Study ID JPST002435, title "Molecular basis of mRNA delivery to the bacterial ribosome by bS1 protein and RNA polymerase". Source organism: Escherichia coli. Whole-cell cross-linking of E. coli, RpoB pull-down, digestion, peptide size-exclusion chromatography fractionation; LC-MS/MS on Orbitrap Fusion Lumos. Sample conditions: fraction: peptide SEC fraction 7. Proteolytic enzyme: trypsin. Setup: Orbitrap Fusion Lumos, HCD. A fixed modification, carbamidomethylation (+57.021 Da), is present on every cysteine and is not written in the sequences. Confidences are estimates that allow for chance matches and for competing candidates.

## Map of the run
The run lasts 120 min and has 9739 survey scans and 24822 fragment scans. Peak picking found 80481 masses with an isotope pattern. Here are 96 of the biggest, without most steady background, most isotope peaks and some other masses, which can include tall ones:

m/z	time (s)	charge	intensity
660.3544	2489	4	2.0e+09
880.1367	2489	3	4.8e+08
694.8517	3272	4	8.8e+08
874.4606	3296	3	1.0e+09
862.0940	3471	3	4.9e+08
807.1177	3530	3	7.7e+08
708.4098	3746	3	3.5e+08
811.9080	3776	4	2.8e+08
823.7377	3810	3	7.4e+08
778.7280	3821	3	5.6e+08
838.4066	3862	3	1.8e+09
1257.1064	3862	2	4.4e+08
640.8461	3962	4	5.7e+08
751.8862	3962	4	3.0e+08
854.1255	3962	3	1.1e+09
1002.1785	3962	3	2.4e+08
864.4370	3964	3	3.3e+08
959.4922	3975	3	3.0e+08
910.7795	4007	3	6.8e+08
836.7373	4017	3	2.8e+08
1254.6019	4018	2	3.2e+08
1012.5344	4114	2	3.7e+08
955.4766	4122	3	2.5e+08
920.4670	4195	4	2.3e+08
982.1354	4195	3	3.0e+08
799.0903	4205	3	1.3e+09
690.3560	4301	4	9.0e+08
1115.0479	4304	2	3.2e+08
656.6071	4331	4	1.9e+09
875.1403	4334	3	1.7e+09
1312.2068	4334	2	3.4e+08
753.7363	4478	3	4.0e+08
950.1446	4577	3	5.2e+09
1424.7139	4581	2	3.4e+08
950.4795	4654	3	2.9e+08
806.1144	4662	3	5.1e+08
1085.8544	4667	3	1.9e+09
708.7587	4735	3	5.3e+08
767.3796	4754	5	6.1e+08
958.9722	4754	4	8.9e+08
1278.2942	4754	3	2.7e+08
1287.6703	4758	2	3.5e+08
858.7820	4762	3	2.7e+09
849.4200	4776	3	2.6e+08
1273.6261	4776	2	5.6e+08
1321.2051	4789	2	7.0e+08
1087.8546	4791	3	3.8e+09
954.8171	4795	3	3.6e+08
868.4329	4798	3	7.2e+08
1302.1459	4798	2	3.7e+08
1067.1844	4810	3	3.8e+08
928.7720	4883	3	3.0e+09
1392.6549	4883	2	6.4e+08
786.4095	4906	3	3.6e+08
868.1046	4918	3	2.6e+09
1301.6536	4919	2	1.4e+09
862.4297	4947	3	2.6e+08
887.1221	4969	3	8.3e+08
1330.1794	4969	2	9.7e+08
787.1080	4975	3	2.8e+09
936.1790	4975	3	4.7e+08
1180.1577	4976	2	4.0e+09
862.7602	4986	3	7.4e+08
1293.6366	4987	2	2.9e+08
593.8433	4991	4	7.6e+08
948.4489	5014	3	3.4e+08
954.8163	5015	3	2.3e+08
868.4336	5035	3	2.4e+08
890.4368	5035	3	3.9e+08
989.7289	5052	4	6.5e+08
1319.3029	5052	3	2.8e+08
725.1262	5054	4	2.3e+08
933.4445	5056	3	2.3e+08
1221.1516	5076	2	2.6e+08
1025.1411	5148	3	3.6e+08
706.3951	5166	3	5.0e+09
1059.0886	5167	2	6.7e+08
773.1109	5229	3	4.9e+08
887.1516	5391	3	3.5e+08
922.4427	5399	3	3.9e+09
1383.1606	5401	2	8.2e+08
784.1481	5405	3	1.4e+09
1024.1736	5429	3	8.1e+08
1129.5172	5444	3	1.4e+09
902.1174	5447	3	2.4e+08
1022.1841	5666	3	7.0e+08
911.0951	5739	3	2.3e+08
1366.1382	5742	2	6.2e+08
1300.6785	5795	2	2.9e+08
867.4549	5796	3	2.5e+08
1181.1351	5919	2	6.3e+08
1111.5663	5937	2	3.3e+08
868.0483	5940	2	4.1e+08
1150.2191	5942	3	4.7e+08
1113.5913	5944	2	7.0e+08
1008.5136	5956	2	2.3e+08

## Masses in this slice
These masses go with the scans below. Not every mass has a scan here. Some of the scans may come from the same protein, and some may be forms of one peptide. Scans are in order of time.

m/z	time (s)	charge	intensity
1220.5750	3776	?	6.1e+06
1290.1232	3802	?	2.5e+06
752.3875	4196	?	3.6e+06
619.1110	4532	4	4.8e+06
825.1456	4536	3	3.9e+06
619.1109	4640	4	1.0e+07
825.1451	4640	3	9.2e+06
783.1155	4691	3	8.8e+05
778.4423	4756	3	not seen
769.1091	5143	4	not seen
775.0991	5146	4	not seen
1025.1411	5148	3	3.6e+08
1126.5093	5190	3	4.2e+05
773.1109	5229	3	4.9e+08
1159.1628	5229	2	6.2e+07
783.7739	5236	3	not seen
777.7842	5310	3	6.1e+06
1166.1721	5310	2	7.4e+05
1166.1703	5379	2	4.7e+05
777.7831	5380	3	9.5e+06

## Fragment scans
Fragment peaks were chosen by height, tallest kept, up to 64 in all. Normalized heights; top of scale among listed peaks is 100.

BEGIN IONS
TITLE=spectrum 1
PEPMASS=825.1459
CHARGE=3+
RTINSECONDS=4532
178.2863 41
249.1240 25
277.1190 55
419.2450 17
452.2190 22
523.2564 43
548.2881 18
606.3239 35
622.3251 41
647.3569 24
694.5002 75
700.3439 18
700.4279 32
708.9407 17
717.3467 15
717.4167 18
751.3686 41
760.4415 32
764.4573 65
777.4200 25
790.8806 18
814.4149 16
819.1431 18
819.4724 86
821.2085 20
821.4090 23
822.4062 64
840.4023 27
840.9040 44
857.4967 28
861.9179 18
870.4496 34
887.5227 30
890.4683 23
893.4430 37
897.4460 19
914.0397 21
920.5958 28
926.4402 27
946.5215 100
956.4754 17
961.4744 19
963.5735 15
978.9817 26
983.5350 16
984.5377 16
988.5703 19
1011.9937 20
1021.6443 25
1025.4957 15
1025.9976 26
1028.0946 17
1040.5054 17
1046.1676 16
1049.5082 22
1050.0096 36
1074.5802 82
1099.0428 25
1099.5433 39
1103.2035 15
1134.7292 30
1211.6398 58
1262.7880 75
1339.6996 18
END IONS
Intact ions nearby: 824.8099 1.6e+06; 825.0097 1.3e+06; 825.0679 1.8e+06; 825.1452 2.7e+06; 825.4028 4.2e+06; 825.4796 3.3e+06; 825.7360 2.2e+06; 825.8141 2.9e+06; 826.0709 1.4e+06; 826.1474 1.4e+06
Explained peaks:
m/z 419.2450: y3
m/z 548.2881: y4
m/z 606.3239: y9++
m/z 647.3569: y5
m/z 694.5002: b6
m/z 700.4279: b12++
m/z 760.4415: y6
m/z 764.4573: b13++
m/z 777.4200: y12++
m/z 819.1431: p-H2O+++
m/z 819.4724: p-NH3+++
m/z 857.4967: b14++
m/z 890.4683: y14++
m/z 914.0397: b15++
m/z 920.5958: b8
m/z 946.5215: y7
m/z 963.5735: b16++
m/z 1021.6443: b9
m/z 1028.0946: b17++
m/z 1074.5802: y8
m/z 1134.7292: b10
m/z 1211.6398: y9
m/z 1262.7880: b11
m/z 1339.6996: y10
Rank 1: RVLIIVPETLQHQWLVEMLR
Certainty: firm, 99%
From: RNA polymerase-associated protein RapA (rapA, P60241)

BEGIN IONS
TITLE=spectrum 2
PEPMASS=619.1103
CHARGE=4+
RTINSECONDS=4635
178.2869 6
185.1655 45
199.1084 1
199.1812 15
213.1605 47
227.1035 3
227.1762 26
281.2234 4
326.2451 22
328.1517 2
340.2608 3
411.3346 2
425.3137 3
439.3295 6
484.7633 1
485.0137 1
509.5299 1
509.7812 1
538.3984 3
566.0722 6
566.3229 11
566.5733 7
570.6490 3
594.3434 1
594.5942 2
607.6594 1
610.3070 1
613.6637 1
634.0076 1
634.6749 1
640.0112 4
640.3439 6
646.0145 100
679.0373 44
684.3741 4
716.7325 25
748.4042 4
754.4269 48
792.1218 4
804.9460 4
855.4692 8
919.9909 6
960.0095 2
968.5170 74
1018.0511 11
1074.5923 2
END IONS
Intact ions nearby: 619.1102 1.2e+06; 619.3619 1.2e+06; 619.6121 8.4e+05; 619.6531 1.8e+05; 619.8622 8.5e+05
Explained peaks:
m/z 185.1655: a2
m/z 199.1084: internal-PE-CO
m/z 199.1812: internal-LI-CO
m/z 213.1605: b2
m/z 227.1035: internal-PE
m/z 227.1762: internal-LI
m/z 326.2451: b3
m/z 328.1517: internal-PET
m/z 340.2608: internal-LII
m/z 411.3346: a4
m/z 439.3295: b4
m/z 538.3984: b5
m/z 566.0722: y18++++
m/z 566.3229: y18++++ isotope
m/z 566.5733: y18++++ 2nd isotope
m/z 570.6490: y13+++
m/z 594.3434: y19++++
m/z 594.5942: y19++++ isotope
m/z 613.6637: y14+++
m/z 646.0145: y15+++
m/z 679.0373: y16+++
m/z 684.3741: y10++
m/z 716.7325: y17+++
m/z 748.4042: y11++
m/z 754.4269: y18+++
m/z 792.1218: y19+++
m/z 804.9460: y12++
m/z 855.4692: y13++
m/z 919.9909: y14++
m/z 960.0095: y15-NH3++
m/z 968.5170: y15++
m/z 1018.0511: y16++
m/z 1074.5923: y17++
Rank 1: VLIIVPETLQHQWLVEMLRR
Certainty: firm, 99%
From: RNA polymerase-associated protein RapA (rapA, P60241)

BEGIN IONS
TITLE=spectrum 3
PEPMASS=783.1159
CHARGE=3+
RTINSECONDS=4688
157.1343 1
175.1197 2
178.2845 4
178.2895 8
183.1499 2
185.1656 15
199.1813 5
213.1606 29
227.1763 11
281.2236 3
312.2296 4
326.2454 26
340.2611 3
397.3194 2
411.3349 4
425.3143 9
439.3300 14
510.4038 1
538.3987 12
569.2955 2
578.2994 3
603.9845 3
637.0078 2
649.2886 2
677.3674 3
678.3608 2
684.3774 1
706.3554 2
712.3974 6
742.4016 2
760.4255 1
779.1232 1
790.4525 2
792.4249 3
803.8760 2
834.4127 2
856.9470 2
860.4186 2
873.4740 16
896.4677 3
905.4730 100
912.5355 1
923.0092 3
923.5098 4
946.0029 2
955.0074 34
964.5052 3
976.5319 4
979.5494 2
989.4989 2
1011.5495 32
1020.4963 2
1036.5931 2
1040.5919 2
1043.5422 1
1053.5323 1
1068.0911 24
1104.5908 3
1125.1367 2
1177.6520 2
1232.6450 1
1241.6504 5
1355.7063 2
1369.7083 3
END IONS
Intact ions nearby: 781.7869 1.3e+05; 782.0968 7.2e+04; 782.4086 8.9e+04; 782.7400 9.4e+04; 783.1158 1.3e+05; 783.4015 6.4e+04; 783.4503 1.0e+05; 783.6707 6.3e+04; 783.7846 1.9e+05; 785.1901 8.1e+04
Compared with scan 2, the neutral mass is about 126.09 Da lighter. The peaks in common include scan 2's b2, b3, b4 and b5. Shifted by that mass, divided by the ion's charge: that scan's y13++ to 792.4249 (y12++ here), y14++ to 856.9470 (y13++ here), y15++ to 905.4730 (y14++ here), y16++ to 955.0074 (y15++ here), y17++ to 1011.5495 (y16++ here).
Explained peaks:
m/z 175.1197: y1
m/z 185.1656: a2
m/z 199.1813: internal-LI-CO
m/z 213.1606: b2
m/z 227.1763: internal-LI
m/z 326.2454: b3
m/z 340.2611: internal-LII
m/z 411.3349: a4
m/z 439.3300: b4
m/z 510.4038: a5
m/z 538.3987: b5
m/z 569.2955: internal-PETLQ
m/z 578.2994: y4
m/z 677.3674: y5
m/z 706.3554: internal-PETLQH
m/z 712.3974: y17+++
m/z 760.4255: y12-CH4SO++
m/z 790.4525: y6
m/z 792.4249: y12++
m/z 856.9470: y13++
m/z 873.4740: y14-CH4SO++
m/z 896.4677: y14-H2O++
m/z 905.4730: y14++
m/z 912.5355: y7-CH4SO
m/z 923.0092: y15-CH4SO++
m/z 923.5098: y15-CH4SO++ isotope
m/z 946.0029: y15-H2O++
m/z 955.0074: y15++
m/z 976.5319: y7
m/z 979.5494: y16-CH4SO++
m/z 1011.5495: y16++
m/z 1040.5919: y8-CH4SO
m/z 1068.0911: y17++
m/z 1104.5908: y8
m/z 1177.6520: y9-CH4SO
m/z 1241.6504: y9
m/z 1369.7083: y10
Rank 1: VLIIVPETLQHQWLVE[+14.0157]M[+15.9949]LR
Certainty: good, 85%
From: RNA polymerase-associated protein RapA (rapA, P60241)

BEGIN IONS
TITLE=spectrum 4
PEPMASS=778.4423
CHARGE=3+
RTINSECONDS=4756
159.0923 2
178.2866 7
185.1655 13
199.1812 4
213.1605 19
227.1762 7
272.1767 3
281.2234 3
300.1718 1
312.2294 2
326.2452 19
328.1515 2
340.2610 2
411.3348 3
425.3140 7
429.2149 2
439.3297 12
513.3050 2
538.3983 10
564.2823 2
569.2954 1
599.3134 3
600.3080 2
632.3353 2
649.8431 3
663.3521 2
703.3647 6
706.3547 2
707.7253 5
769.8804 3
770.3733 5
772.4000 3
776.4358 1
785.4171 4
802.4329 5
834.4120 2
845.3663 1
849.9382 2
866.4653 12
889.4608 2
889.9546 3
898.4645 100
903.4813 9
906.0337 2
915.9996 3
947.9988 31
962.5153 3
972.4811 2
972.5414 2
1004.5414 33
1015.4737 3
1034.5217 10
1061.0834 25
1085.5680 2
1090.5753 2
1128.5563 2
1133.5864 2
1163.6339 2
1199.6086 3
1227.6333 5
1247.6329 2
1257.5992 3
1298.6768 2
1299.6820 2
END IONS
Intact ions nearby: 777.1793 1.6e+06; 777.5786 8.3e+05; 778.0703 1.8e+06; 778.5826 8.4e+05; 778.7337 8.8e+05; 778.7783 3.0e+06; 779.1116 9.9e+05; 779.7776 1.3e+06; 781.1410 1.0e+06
Against scan 3, the neutral mass is about 14.02 Da lighter. Shared peaks include scan 3's b2, b3, b4 and b5. Shifted by that mass: that scan's y4 to 564.2823, y5 to 663.3521, y6 to 776.4358, y7 to 962.5153, y8 to 1090.5753.
Explained peaks:
m/z 159.0923: Imm-W
m/z 185.1655: a2
m/z 199.1812: internal-LI-CO
m/z 213.1605: b2
m/z 227.1762: internal-LI
m/z 272.1767: internal-WL-CO
m/z 300.1718: internal-WL
m/z 326.2452: b3
m/z 328.1515: internal-PET
m/z 340.2610: internal-LII
m/z 411.3348: a4
m/z 439.3297: b4
m/z 538.3983: b5
m/z 564.2823: y4
m/z 569.2954: internal-PETLQ
m/z 663.3521: y5
m/z 706.3547: internal-PETLQH
m/z 707.7253: y17+++
m/z 776.4358: y6
m/z 785.4171: y12++
m/z 849.9382: y13++
m/z 866.4653: y14-CH4SO++
m/z 889.4608: y14-H2O++
m/z 889.9546: y14-NH3++
m/z 898.4645: y14++
m/z 915.9996: y15-CH4SO++
m/z 947.9988: y15++
m/z 962.5153: y7
m/z 972.5414: y16-CH4SO++
m/z 1004.5414: y16++
m/z 1061.0834: y17++
m/z 1090.5753: y8
m/z 1163.6339: y9-CH4SO
m/z 1227.6333: y9
Rank 1: VLIIVPETLQHQWLVEM[+15.9949]LR
Certainty: firm, 99%
From: RNA polymerase-associated protein RapA (rapA, P60241)

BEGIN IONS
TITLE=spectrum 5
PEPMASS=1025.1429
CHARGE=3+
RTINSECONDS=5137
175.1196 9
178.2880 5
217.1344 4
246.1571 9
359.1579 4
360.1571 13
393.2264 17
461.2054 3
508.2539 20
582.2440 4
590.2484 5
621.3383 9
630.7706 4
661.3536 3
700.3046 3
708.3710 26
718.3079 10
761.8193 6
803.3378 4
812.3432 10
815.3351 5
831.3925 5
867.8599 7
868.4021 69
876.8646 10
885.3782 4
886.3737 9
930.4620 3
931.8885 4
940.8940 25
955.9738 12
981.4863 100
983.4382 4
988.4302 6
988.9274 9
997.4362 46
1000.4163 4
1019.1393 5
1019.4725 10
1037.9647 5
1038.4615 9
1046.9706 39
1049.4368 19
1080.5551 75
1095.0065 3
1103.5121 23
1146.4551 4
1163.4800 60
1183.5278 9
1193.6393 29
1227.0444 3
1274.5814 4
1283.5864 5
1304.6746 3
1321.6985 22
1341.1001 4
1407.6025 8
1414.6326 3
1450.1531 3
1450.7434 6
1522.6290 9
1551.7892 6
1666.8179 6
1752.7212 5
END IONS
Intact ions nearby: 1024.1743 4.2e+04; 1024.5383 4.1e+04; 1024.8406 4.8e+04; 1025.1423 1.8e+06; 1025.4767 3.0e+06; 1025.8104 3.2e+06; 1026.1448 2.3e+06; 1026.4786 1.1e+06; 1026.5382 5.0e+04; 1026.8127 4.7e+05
Explained peaks:
m/z 175.1196: y1
m/z 246.1571: y2
m/z 359.1579: internal-TEQ
m/z 360.1571: internal-PFD
m/z 393.2264: y3
m/z 461.2054: internal-PFDT
m/z 508.2539: y4
m/z 582.2440: b10++
m/z 590.2484: internal-PFDTE
m/z 621.3383: y5
m/z 630.7706: b11++
m/z 661.3536: y11++
m/z 700.3046: b6
m/z 708.3710: y6
m/z 718.3079: internal-PFDTEQ
m/z 761.8193: b13++
m/z 803.3378: b14-H2O++
m/z 812.3432: b14++
m/z 815.3351: b7
m/z 867.8599: b15-H2O++
m/z 868.4021: y7
m/z 876.8646: b15++
m/z 886.3737: b8
m/z 931.8885: b16-H2O++
m/z 940.8940: b16++
m/z 955.9738: y16++
m/z 981.4863: y8
m/z 988.4302: b17-H2O++
m/z 988.9274: b17-NH3++
m/z 997.4362: b17++
m/z 1019.1393: p-H2O+++
m/z 1019.4725: p-NH3+++
m/z 1037.9647: b18-H2O++
m/z 1038.4615: b18-NH3++
m/z 1046.9706: b18++
m/z 1049.4368: b9
m/z 1080.5551: y9
m/z 1095.0065: b19-NH3++
m/z 1103.5121: b19++
m/z 1146.4551: b10-NH3
m/z 1163.4800: b10
m/z 1183.5278: b20++
m/z 1193.6393: y10
m/z 1227.0444: b21++
m/z 1274.5814: b22-H2O++
m/z 1283.5864: b22++
m/z 1304.6746: y11-NH3
m/z 1321.6985: y11
m/z 1341.1001: b23++
m/z 1407.6025: b12
m/z 1414.6326: b24++
m/z 1450.1531: b25++
m/z 1450.7434: y12
m/z 1522.6290: b13
m/z 1551.7892: y13
m/z 1666.8179: y14
m/z 1752.7212: b15
Rank 1: YAEAQHDAYNPFDTEQLVICSLDFAR
Certainty: firm, 99%
From: RNA polymerase-associated protein RapA (rapA, P60241)

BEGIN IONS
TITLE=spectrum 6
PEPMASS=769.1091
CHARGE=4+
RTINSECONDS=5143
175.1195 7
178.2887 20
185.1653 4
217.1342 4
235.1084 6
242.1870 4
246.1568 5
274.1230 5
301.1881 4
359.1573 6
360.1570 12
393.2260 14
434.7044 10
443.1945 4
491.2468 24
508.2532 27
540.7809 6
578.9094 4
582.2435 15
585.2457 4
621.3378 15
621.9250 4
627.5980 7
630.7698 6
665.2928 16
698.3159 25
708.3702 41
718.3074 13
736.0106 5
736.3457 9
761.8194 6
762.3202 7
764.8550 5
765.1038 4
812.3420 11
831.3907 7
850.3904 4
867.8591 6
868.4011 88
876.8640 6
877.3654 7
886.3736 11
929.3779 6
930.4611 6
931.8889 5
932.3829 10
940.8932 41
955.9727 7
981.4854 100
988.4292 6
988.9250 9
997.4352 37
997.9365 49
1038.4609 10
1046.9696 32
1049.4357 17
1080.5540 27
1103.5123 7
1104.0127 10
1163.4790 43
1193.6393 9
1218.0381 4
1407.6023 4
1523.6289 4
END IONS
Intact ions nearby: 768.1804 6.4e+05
Same neutral mass as scan 5, at another charge and at about the same time. Recurring here: scan 5's y4, y5, y6, y7, y8, y9, y10 and y16++.
Explained peaks:
m/z 175.1195: y1
m/z 235.1084: b2
m/z 246.1568: y2
m/z 274.1230: internal-IC
m/z 359.1573: internal-TEQ
m/z 360.1570: internal-PFD
m/z 393.2260: y3
m/z 434.7044: y7++
m/z 491.2468: y8++
m/z 508.2532: y4
m/z 540.7809: y9++
m/z 582.2435: b10++
m/z 621.3378: y5
m/z 630.7698: b11++
m/z 708.3702: y6
m/z 718.3074: internal-PFDTEQ
m/z 761.8194: b13++
m/z 762.3202: b13++ isotope
m/z 764.8550: p-NH3++++
m/z 765.1038: p-NH3++++ isotope
m/z 812.3420: b14++
m/z 850.3904: y7-H2O
m/z 867.8591: b15-H2O++
m/z 868.4011: y7
m/z 876.8640: b15++
m/z 877.3654: b15++ isotope
m/z 886.3736: b8
m/z 931.8889: b16-H2O++
m/z 932.3829: b16-NH3++
m/z 940.8932: b16++
m/z 955.9727: y16++
m/z 981.4854: y8
m/z 988.4292: b17-H2O++
m/z 988.9250: b17-NH3++
m/z 997.4352: b17++
m/z 997.9365: b17++ isotope
m/z 1038.4609: b18-NH3++
m/z 1046.9696: b18++
m/z 1049.4357: b9
m/z 1080.5540: y9
m/z 1103.5123: b19++
m/z 1104.0127: b19++ isotope
m/z 1163.4790: b10
m/z 1193.6393: y10
m/z 1218.0381: b21-H2O++
m/z 1407.6023: b12
Rank 1: YAEAQHDAYNPFDTEQLVICSLDFAR
Certainty: firm, 99%
From: RNA polymerase-associated protein RapA (rapA, P60241)

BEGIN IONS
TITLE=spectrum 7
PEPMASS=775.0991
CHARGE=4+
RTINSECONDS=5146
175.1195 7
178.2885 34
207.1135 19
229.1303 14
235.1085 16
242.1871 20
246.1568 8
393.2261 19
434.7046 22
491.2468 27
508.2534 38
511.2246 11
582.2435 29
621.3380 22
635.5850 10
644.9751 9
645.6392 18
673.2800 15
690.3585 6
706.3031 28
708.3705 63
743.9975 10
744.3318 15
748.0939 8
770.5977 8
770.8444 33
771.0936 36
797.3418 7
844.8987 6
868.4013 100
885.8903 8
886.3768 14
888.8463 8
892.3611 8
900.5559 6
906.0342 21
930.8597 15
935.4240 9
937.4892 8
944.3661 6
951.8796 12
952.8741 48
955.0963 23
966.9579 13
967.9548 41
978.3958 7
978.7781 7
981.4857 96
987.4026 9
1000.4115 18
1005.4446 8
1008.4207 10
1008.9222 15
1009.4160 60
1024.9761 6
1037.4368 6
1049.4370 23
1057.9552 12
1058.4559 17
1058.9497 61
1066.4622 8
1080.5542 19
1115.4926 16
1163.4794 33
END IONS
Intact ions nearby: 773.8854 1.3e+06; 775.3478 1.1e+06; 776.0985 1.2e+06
Against scan 6, the neutral mass is about 23.96 Da heavier. The peaks in common include scan 6's y4, y5, y6, y7, y7++, y8, y8++ and y9. Moved by the same mass, divided by the ion's charge: that scan's b15++ to 888.8463, b16++ to 952.8741, b17++ to 1009.4160, b18++ to 1058.9497, b19++ to 1115.4926.
Explained peaks:
m/z 175.1195: y1
m/z 207.1135: a2
m/z 229.1303: y2-NH3
m/z 235.1085: b2
m/z 246.1568: y2
m/z 393.2261: y3
m/z 434.7046: y7++
m/z 491.2468: y8++
m/z 508.2534: y4
m/z 582.2435: b10++
m/z 621.3380: y5
m/z 690.3585: y6-H2O
m/z 708.3705: y6
m/z 770.5977: p-H2O++++
m/z 770.8444: p-NH3++++
m/z 771.0936: p-NH3++++ isotope
m/z 868.4013: y7
m/z 886.3768: b8
m/z 888.8463: b15++
m/z 944.3661: b16-NH3++
m/z 952.8741: b16++
m/z 955.0963: y24+++
m/z 967.9548: y16++
m/z 978.7781: y25+++
m/z 981.4857: y8
m/z 1000.4115: b17-H2O++
m/z 1009.4160: b17++
m/z 1024.9761: y17++
m/z 1049.4370: b9
m/z 1058.9497: b18++
m/z 1080.5542: y9
m/z 1115.4926: b19++
m/z 1163.4794: b10
Rank 1: YAEAQHDAYNPFDTEQLVICSLDFAR plus an aluminium ion in place of three protons (+23.958 Da), site not determined
Certainty: good, 90%
From: RNA polymerase-associated protein RapA (rapA, P60241)

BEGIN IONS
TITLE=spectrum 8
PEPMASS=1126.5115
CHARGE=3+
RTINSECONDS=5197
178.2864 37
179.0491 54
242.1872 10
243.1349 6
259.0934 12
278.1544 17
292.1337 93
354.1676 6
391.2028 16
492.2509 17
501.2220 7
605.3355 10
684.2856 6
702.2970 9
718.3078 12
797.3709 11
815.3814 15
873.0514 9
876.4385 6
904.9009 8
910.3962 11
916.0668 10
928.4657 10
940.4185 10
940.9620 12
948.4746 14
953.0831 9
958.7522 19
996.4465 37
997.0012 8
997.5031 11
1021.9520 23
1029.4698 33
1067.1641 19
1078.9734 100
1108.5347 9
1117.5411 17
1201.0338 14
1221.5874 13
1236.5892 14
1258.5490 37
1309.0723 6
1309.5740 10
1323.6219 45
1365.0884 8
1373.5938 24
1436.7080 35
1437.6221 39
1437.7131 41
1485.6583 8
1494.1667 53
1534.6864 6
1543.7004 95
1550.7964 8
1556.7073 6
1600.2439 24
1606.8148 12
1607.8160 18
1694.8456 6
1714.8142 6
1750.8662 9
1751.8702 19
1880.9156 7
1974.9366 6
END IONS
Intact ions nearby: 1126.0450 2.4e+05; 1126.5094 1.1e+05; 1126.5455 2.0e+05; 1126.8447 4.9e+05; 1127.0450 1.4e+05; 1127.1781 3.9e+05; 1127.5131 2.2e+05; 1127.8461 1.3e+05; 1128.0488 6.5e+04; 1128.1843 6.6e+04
Explained peaks:
m/z 179.0491: y1
m/z 292.1337: y2
m/z 391.2028: y3
m/z 718.3078: internal-PFDTEQ
m/z 904.9009: b15++
m/z 940.4185: b16++
m/z 1021.9520: b17++
m/z 1078.9734: b18++
m/z 1201.0338: b20++
m/z 1221.5874: y10
m/z 1258.5490: b21++
m/z 1309.0723: b22++
m/z 1309.5740: b22++ isotope
m/z 1365.0884: b23-NH3++
m/z 1373.5938: b23++
m/z 1437.6221: b24++
m/z 1485.6583: b25-NH3++
m/z 1494.1667: b25++
m/z 1534.6864: b26-H2O++
m/z 1543.7004: b26++
m/z 1556.7073: b13
m/z 1600.2439: b27++
Rank 1: FALFDDERYAEAQHDAYNPFDTEQLVIC
Certainty: good, 90%
From: RNA polymerase-associated protein RapA (rapA, P60241)

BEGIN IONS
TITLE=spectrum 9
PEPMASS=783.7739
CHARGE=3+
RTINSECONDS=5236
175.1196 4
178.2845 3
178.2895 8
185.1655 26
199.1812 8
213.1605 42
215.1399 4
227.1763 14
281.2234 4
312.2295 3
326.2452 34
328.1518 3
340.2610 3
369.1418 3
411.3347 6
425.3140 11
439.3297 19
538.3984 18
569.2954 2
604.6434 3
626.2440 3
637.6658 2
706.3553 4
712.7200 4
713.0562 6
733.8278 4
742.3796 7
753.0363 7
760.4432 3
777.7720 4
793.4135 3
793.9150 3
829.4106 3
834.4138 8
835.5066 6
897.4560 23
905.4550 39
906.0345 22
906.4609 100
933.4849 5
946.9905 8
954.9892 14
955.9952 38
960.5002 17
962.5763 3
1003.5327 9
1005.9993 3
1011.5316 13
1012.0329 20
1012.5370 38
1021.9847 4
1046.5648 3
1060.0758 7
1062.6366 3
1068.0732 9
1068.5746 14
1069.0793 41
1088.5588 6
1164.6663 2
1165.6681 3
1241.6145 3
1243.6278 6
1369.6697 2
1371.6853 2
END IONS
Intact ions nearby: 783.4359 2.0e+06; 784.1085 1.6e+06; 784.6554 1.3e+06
Relative to scan 4, this peptide measures about 15.99 Da heavier. Shared peaks include that scan's b2, b3, b4 and b5. Moved by the same mass, divided by the ion's charge: scan 4's y9 to 1243.6278, y12++ to 793.4135, y14++ to 906.4609, y15++ to 955.9952, y16++ to 1012.5370.
Explained peaks:
m/z 175.1196: y1
m/z 185.1655: a2
m/z 199.1812: internal-LI-CO
m/z 213.1605: b2
m/z 215.1399: internal-TL
m/z 227.1763: internal-LI
m/z 326.2452: b3
m/z 328.1518: internal-PET
m/z 340.2610: internal-LII
m/z 411.3347: a4
m/z 439.3297: b4
m/z 538.3984: b5
m/z 569.2954: internal-PETLQ
m/z 706.3553: internal-PETLQH
m/z 713.0562: y17+++
m/z 760.4432: y6
m/z 777.7720: p-H2O+++
m/z 793.4135: y12++
m/z 793.9150: y12++ isotope
m/z 897.4560: y14-H2O++
m/z 906.4609: y14++
m/z 946.9905: y15-H2O++
m/z 955.9952: y15++
m/z 960.5002: y7-H2O
m/z 1003.5327: y16-H2O++
m/z 1012.5370: y16++
m/z 1060.0758: y17-H2O++
m/z 1069.0793: y17++
m/z 1088.5588: y8-H2O
m/z 1243.6278: y9
m/z 1371.6853: y10
Rank 1: VLIIVPETLQHQW[+31.9898]LVEMLR
Certainty: good, 85%
From: RNA polymerase-associated protein RapA (rapA, P60241)

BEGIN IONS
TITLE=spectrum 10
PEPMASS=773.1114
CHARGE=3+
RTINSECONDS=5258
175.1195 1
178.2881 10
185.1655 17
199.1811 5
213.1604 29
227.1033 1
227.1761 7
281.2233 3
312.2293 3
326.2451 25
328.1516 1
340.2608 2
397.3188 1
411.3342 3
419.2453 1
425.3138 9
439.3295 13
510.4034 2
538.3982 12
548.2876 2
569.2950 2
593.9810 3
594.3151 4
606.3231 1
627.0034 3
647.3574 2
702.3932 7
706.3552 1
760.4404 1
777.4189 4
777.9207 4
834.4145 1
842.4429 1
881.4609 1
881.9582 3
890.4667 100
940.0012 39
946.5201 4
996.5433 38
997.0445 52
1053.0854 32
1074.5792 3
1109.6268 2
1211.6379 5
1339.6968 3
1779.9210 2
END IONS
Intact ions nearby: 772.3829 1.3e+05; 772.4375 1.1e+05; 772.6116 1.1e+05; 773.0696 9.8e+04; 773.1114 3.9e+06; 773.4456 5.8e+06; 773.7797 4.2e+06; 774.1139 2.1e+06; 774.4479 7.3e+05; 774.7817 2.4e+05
Relative to scan 4, this peptide measures about 15.99 Da lighter. The peaks in common include scan 4's b2, b3, b4 and b5. Moved by the same mass: scan 4's y4 to 548.2876, y5 to 647.3574, y6 to 760.4404, y7 to 946.5201, y8 to 1074.5792.
Explained peaks:
m/z 175.1195: y1
m/z 185.1655: a2
m/z 199.1811: internal-LI-CO
m/z 213.1604: b2
m/z 227.1033: internal-PE
m/z 227.1761: internal-LI
m/z 326.2451: b3
m/z 328.1516: internal-PET
m/z 340.2608: internal-LII
m/z 411.3342: a4
m/z 419.2453: y3
m/z 439.3295: b4
m/z 510.4034: a5
m/z 538.3982: b5
m/z 548.2876: y4
m/z 569.2950: internal-PETLQ
m/z 606.3231: y9++
m/z 647.3574: y5
m/z 702.3932: y17+++
m/z 706.3552: internal-PETLQH
m/z 760.4404: y6
m/z 777.4189: y12++
m/z 777.9207: y12++ isotope
m/z 881.4609: y14-H2O++
m/z 881.9582: y14-NH3++
m/z 890.4667: y14++
m/z 940.0012: y15++
m/z 946.5201: y7
m/z 996.5433: y16++
m/z 997.0445: y16++ isotope
m/z 1053.0854: y17++
m/z 1074.5792: y8
m/z 1109.6268: y18++
m/z 1211.6379: y9
m/z 1339.6968: y10
m/z 1779.9210: y14
Rank 1: VLIIVPETLQHQWLVEMLR
Certainty: firm, 99%
From: RNA polymerase-associated protein RapA (rapA, P60241)

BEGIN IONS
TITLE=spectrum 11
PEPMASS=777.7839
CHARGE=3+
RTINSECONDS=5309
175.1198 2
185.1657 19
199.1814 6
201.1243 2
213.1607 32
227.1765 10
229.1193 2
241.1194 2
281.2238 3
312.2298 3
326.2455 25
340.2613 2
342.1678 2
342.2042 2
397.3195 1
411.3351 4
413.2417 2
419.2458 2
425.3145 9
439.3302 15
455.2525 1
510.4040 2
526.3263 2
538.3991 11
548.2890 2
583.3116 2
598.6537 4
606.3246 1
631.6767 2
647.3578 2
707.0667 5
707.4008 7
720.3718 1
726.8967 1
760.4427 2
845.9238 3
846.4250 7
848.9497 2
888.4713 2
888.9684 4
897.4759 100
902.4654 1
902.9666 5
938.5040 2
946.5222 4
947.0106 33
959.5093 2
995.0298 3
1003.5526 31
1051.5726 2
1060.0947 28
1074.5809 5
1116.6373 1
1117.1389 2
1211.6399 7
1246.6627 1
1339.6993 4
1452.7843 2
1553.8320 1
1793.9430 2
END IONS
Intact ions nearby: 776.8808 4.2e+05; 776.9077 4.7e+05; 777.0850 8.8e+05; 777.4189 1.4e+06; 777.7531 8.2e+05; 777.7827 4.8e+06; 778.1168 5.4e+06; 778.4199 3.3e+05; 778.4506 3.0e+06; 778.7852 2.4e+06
Relative to scan 10, this peptide measures about 14.02 Da heavier. The peaks in common include scan 10's y4, y5, y6, y7, y8, y9, y9++ and y10. Moved by the same mass, divided by the ion's charge: that scan's y14 to 1793.9430, y14++ to 897.4759, y15++ to 947.0106, y16++ to 1003.5526, y17++ to 1060.0947.
Explained peaks:
m/z 175.1198: y1
m/z 185.1657: a2
m/z 199.1814: internal-LI-CO
m/z 201.1243: internal-VE-CO
m/z 213.1607: b2
m/z 227.1765: internal-LI
m/z 229.1193: internal-VE
m/z 241.1194: internal-PE[+14.0157]
m/z 326.2455: b3
m/z 340.2613: internal-LII
m/z 342.1678: internal-PE[+14.0157]T
m/z 342.2042: internal-LVE
m/z 411.3351: a4
m/z 419.2458: y3
m/z 439.3302: b4
m/z 455.2525: internal-PE[+14.0157]TL
m/z 510.4040: a5
m/z 538.3991: b5
m/z 548.2890: y4
m/z 583.3116: internal-PE[+14.0157]TLQ
m/z 606.3246: y9++
m/z 647.3578: y5
m/z 707.0667: y17+++
m/z 707.4008: y17+++ isotope
m/z 720.3718: internal-PE[+14.0157]TLQH
m/z 726.8967: y11++
m/z 760.4427: y6
m/z 848.9497: y13++
m/z 888.4713: y14-H2O++
m/z 888.9684: y14-NH3++
m/z 897.4759: y14++
m/z 938.5040: y15-NH3++
m/z 946.5222: y7
m/z 947.0106: y15++
m/z 1003.5526: y16++
m/z 1051.5726: y17-NH3++
m/z 1060.0947: y17++
m/z 1074.5809: y8
m/z 1116.6373: y18++
m/z 1117.1389: y18++ isotope
m/z 1211.6399: y9
m/z 1339.6993: y10
m/z 1452.7843: y11
m/z 1553.8320: y12
m/z 1793.9430: y14
Rank 1: VLIIVPE[+14.0157]TLQHQWLVEMLR
Certainty: good, 90%
From: RNA polymerase-associated protein RapA (rapA, P60241)

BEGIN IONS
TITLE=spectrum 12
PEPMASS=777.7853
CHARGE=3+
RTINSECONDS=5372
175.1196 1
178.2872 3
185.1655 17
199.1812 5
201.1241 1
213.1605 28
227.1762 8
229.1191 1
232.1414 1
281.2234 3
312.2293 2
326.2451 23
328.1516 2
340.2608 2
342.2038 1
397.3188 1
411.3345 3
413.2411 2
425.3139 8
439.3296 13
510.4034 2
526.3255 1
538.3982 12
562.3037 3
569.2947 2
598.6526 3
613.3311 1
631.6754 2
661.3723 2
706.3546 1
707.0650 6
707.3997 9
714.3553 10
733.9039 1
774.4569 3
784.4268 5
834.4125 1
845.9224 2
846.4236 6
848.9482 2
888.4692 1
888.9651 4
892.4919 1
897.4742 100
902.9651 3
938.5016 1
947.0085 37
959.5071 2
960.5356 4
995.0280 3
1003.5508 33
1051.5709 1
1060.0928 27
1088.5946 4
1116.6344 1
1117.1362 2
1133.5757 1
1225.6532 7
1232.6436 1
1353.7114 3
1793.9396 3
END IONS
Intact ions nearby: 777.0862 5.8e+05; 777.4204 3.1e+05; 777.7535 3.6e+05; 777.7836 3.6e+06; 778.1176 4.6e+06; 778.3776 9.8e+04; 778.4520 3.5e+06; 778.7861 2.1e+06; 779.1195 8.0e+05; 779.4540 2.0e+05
Same precursor as scan 11. A modification may sit on another residue here, which would move the fragments between the two sites. Shared peaks include that scan's y13++, y14, y14++, y15++, y16++, y17++, y17+++ and y18++.
Explained peaks:
m/z 175.1196: y1
m/z 185.1655: a2
m/z 199.1812: internal-LI-CO
m/z 213.1605: b2
m/z 227.1762: internal-LI
m/z 326.2451: b3
m/z 328.1516: internal-PET
m/z 340.2608: internal-LII
m/z 411.3345: a4
m/z 439.3296: b4
m/z 510.4034: a5
m/z 538.3982: b5
m/z 562.3037: y4
m/z 569.2947: internal-PETLQ
m/z 613.3311: y9++
m/z 661.3723: y5
m/z 706.3546: internal-PETLQH
m/z 707.0650: y17+++
m/z 707.3997: y17+++ isotope
m/z 733.9039: y11++
m/z 774.4569: y6
m/z 784.4268: y12++
m/z 848.9482: y13++
m/z 888.4692: y14-H2O++
m/z 888.9651: y14-NH3++
m/z 897.4742: y14++
m/z 938.5016: y15-NH3++
m/z 947.0085: y15++
m/z 960.5356: y7
m/z 1003.5508: y16++
m/z 1051.5709: y17-NH3++
m/z 1060.0928: y17++
m/z 1088.5946: y8
m/z 1116.6344: y18++
m/z 1117.1362: y18++ isotope
m/z 1225.6532: y9
m/z 1353.7114: y10
m/z 1793.9396: y14
Rank 1: VLIIVPETLQHQWLVE[+14.0157]MLR
Certainty: good, 85%
From: RNA polymerase-associated protein RapA (rapA, P60241)

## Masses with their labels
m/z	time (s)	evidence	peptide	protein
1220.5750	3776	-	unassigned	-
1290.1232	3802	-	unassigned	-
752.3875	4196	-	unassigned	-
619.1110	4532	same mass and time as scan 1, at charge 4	RVLIIVPETLQHQWLVEMLR	rapA
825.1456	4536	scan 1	RVLIIVPETLQHQWLVEMLR	rapA
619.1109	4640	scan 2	VLIIVPETLQHQWLVEMLRR	rapA
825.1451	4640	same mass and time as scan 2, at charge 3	VLIIVPETLQHQWLVEMLRR	rapA
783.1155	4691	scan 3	VLIIVPETLQHQWLVE[+14.0157]M[+15.9949]LR	rapA
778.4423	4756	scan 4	VLIIVPETLQHQWLVEM[+15.9949]LR	rapA
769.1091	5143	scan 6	YAEAQHDAYNPFDTEQLVICSLDFAR	rapA
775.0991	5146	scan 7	YAEAQHDAYNPFDTEQLVICSLDFAR with an aluminium ion in place of three protons (+23.958 Da); the site is not settled	rapA
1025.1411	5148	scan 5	YAEAQHDAYNPFDTEQLVICSLDFAR	rapA
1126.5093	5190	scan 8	FALFDDERYAEAQHDAYNPFDTEQLVIC	rapA
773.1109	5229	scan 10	VLIIVPETLQHQWLVEMLR	rapA
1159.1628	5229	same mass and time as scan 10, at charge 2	VLIIVPETLQHQWLVEMLR	rapA
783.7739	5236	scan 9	VLIIVPETLQHQW[+31.9898]LVEMLR	rapA
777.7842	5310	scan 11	VLIIVPE[+14.0157]TLQHQWLVEMLR	rapA
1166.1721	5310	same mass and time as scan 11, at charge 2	VLIIVPE[+14.0157]TLQHQWLVEMLR	rapA
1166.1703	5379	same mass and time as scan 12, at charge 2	VLIIVPETLQHQWLVE[+14.0157]MLR	rapA
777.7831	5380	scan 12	VLIIVPETLQHQWLVE[+14.0157]MLR	rapA

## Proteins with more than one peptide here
- Scans 1, 2, 3, 4, 5, 6, 7, 8, 9, 10, 11 and 12: 5 peptides of RNA polymerase-associated protein RapA (rapA, P60241). These scans cover residues 202-222 and 227-260 of its 968 residues.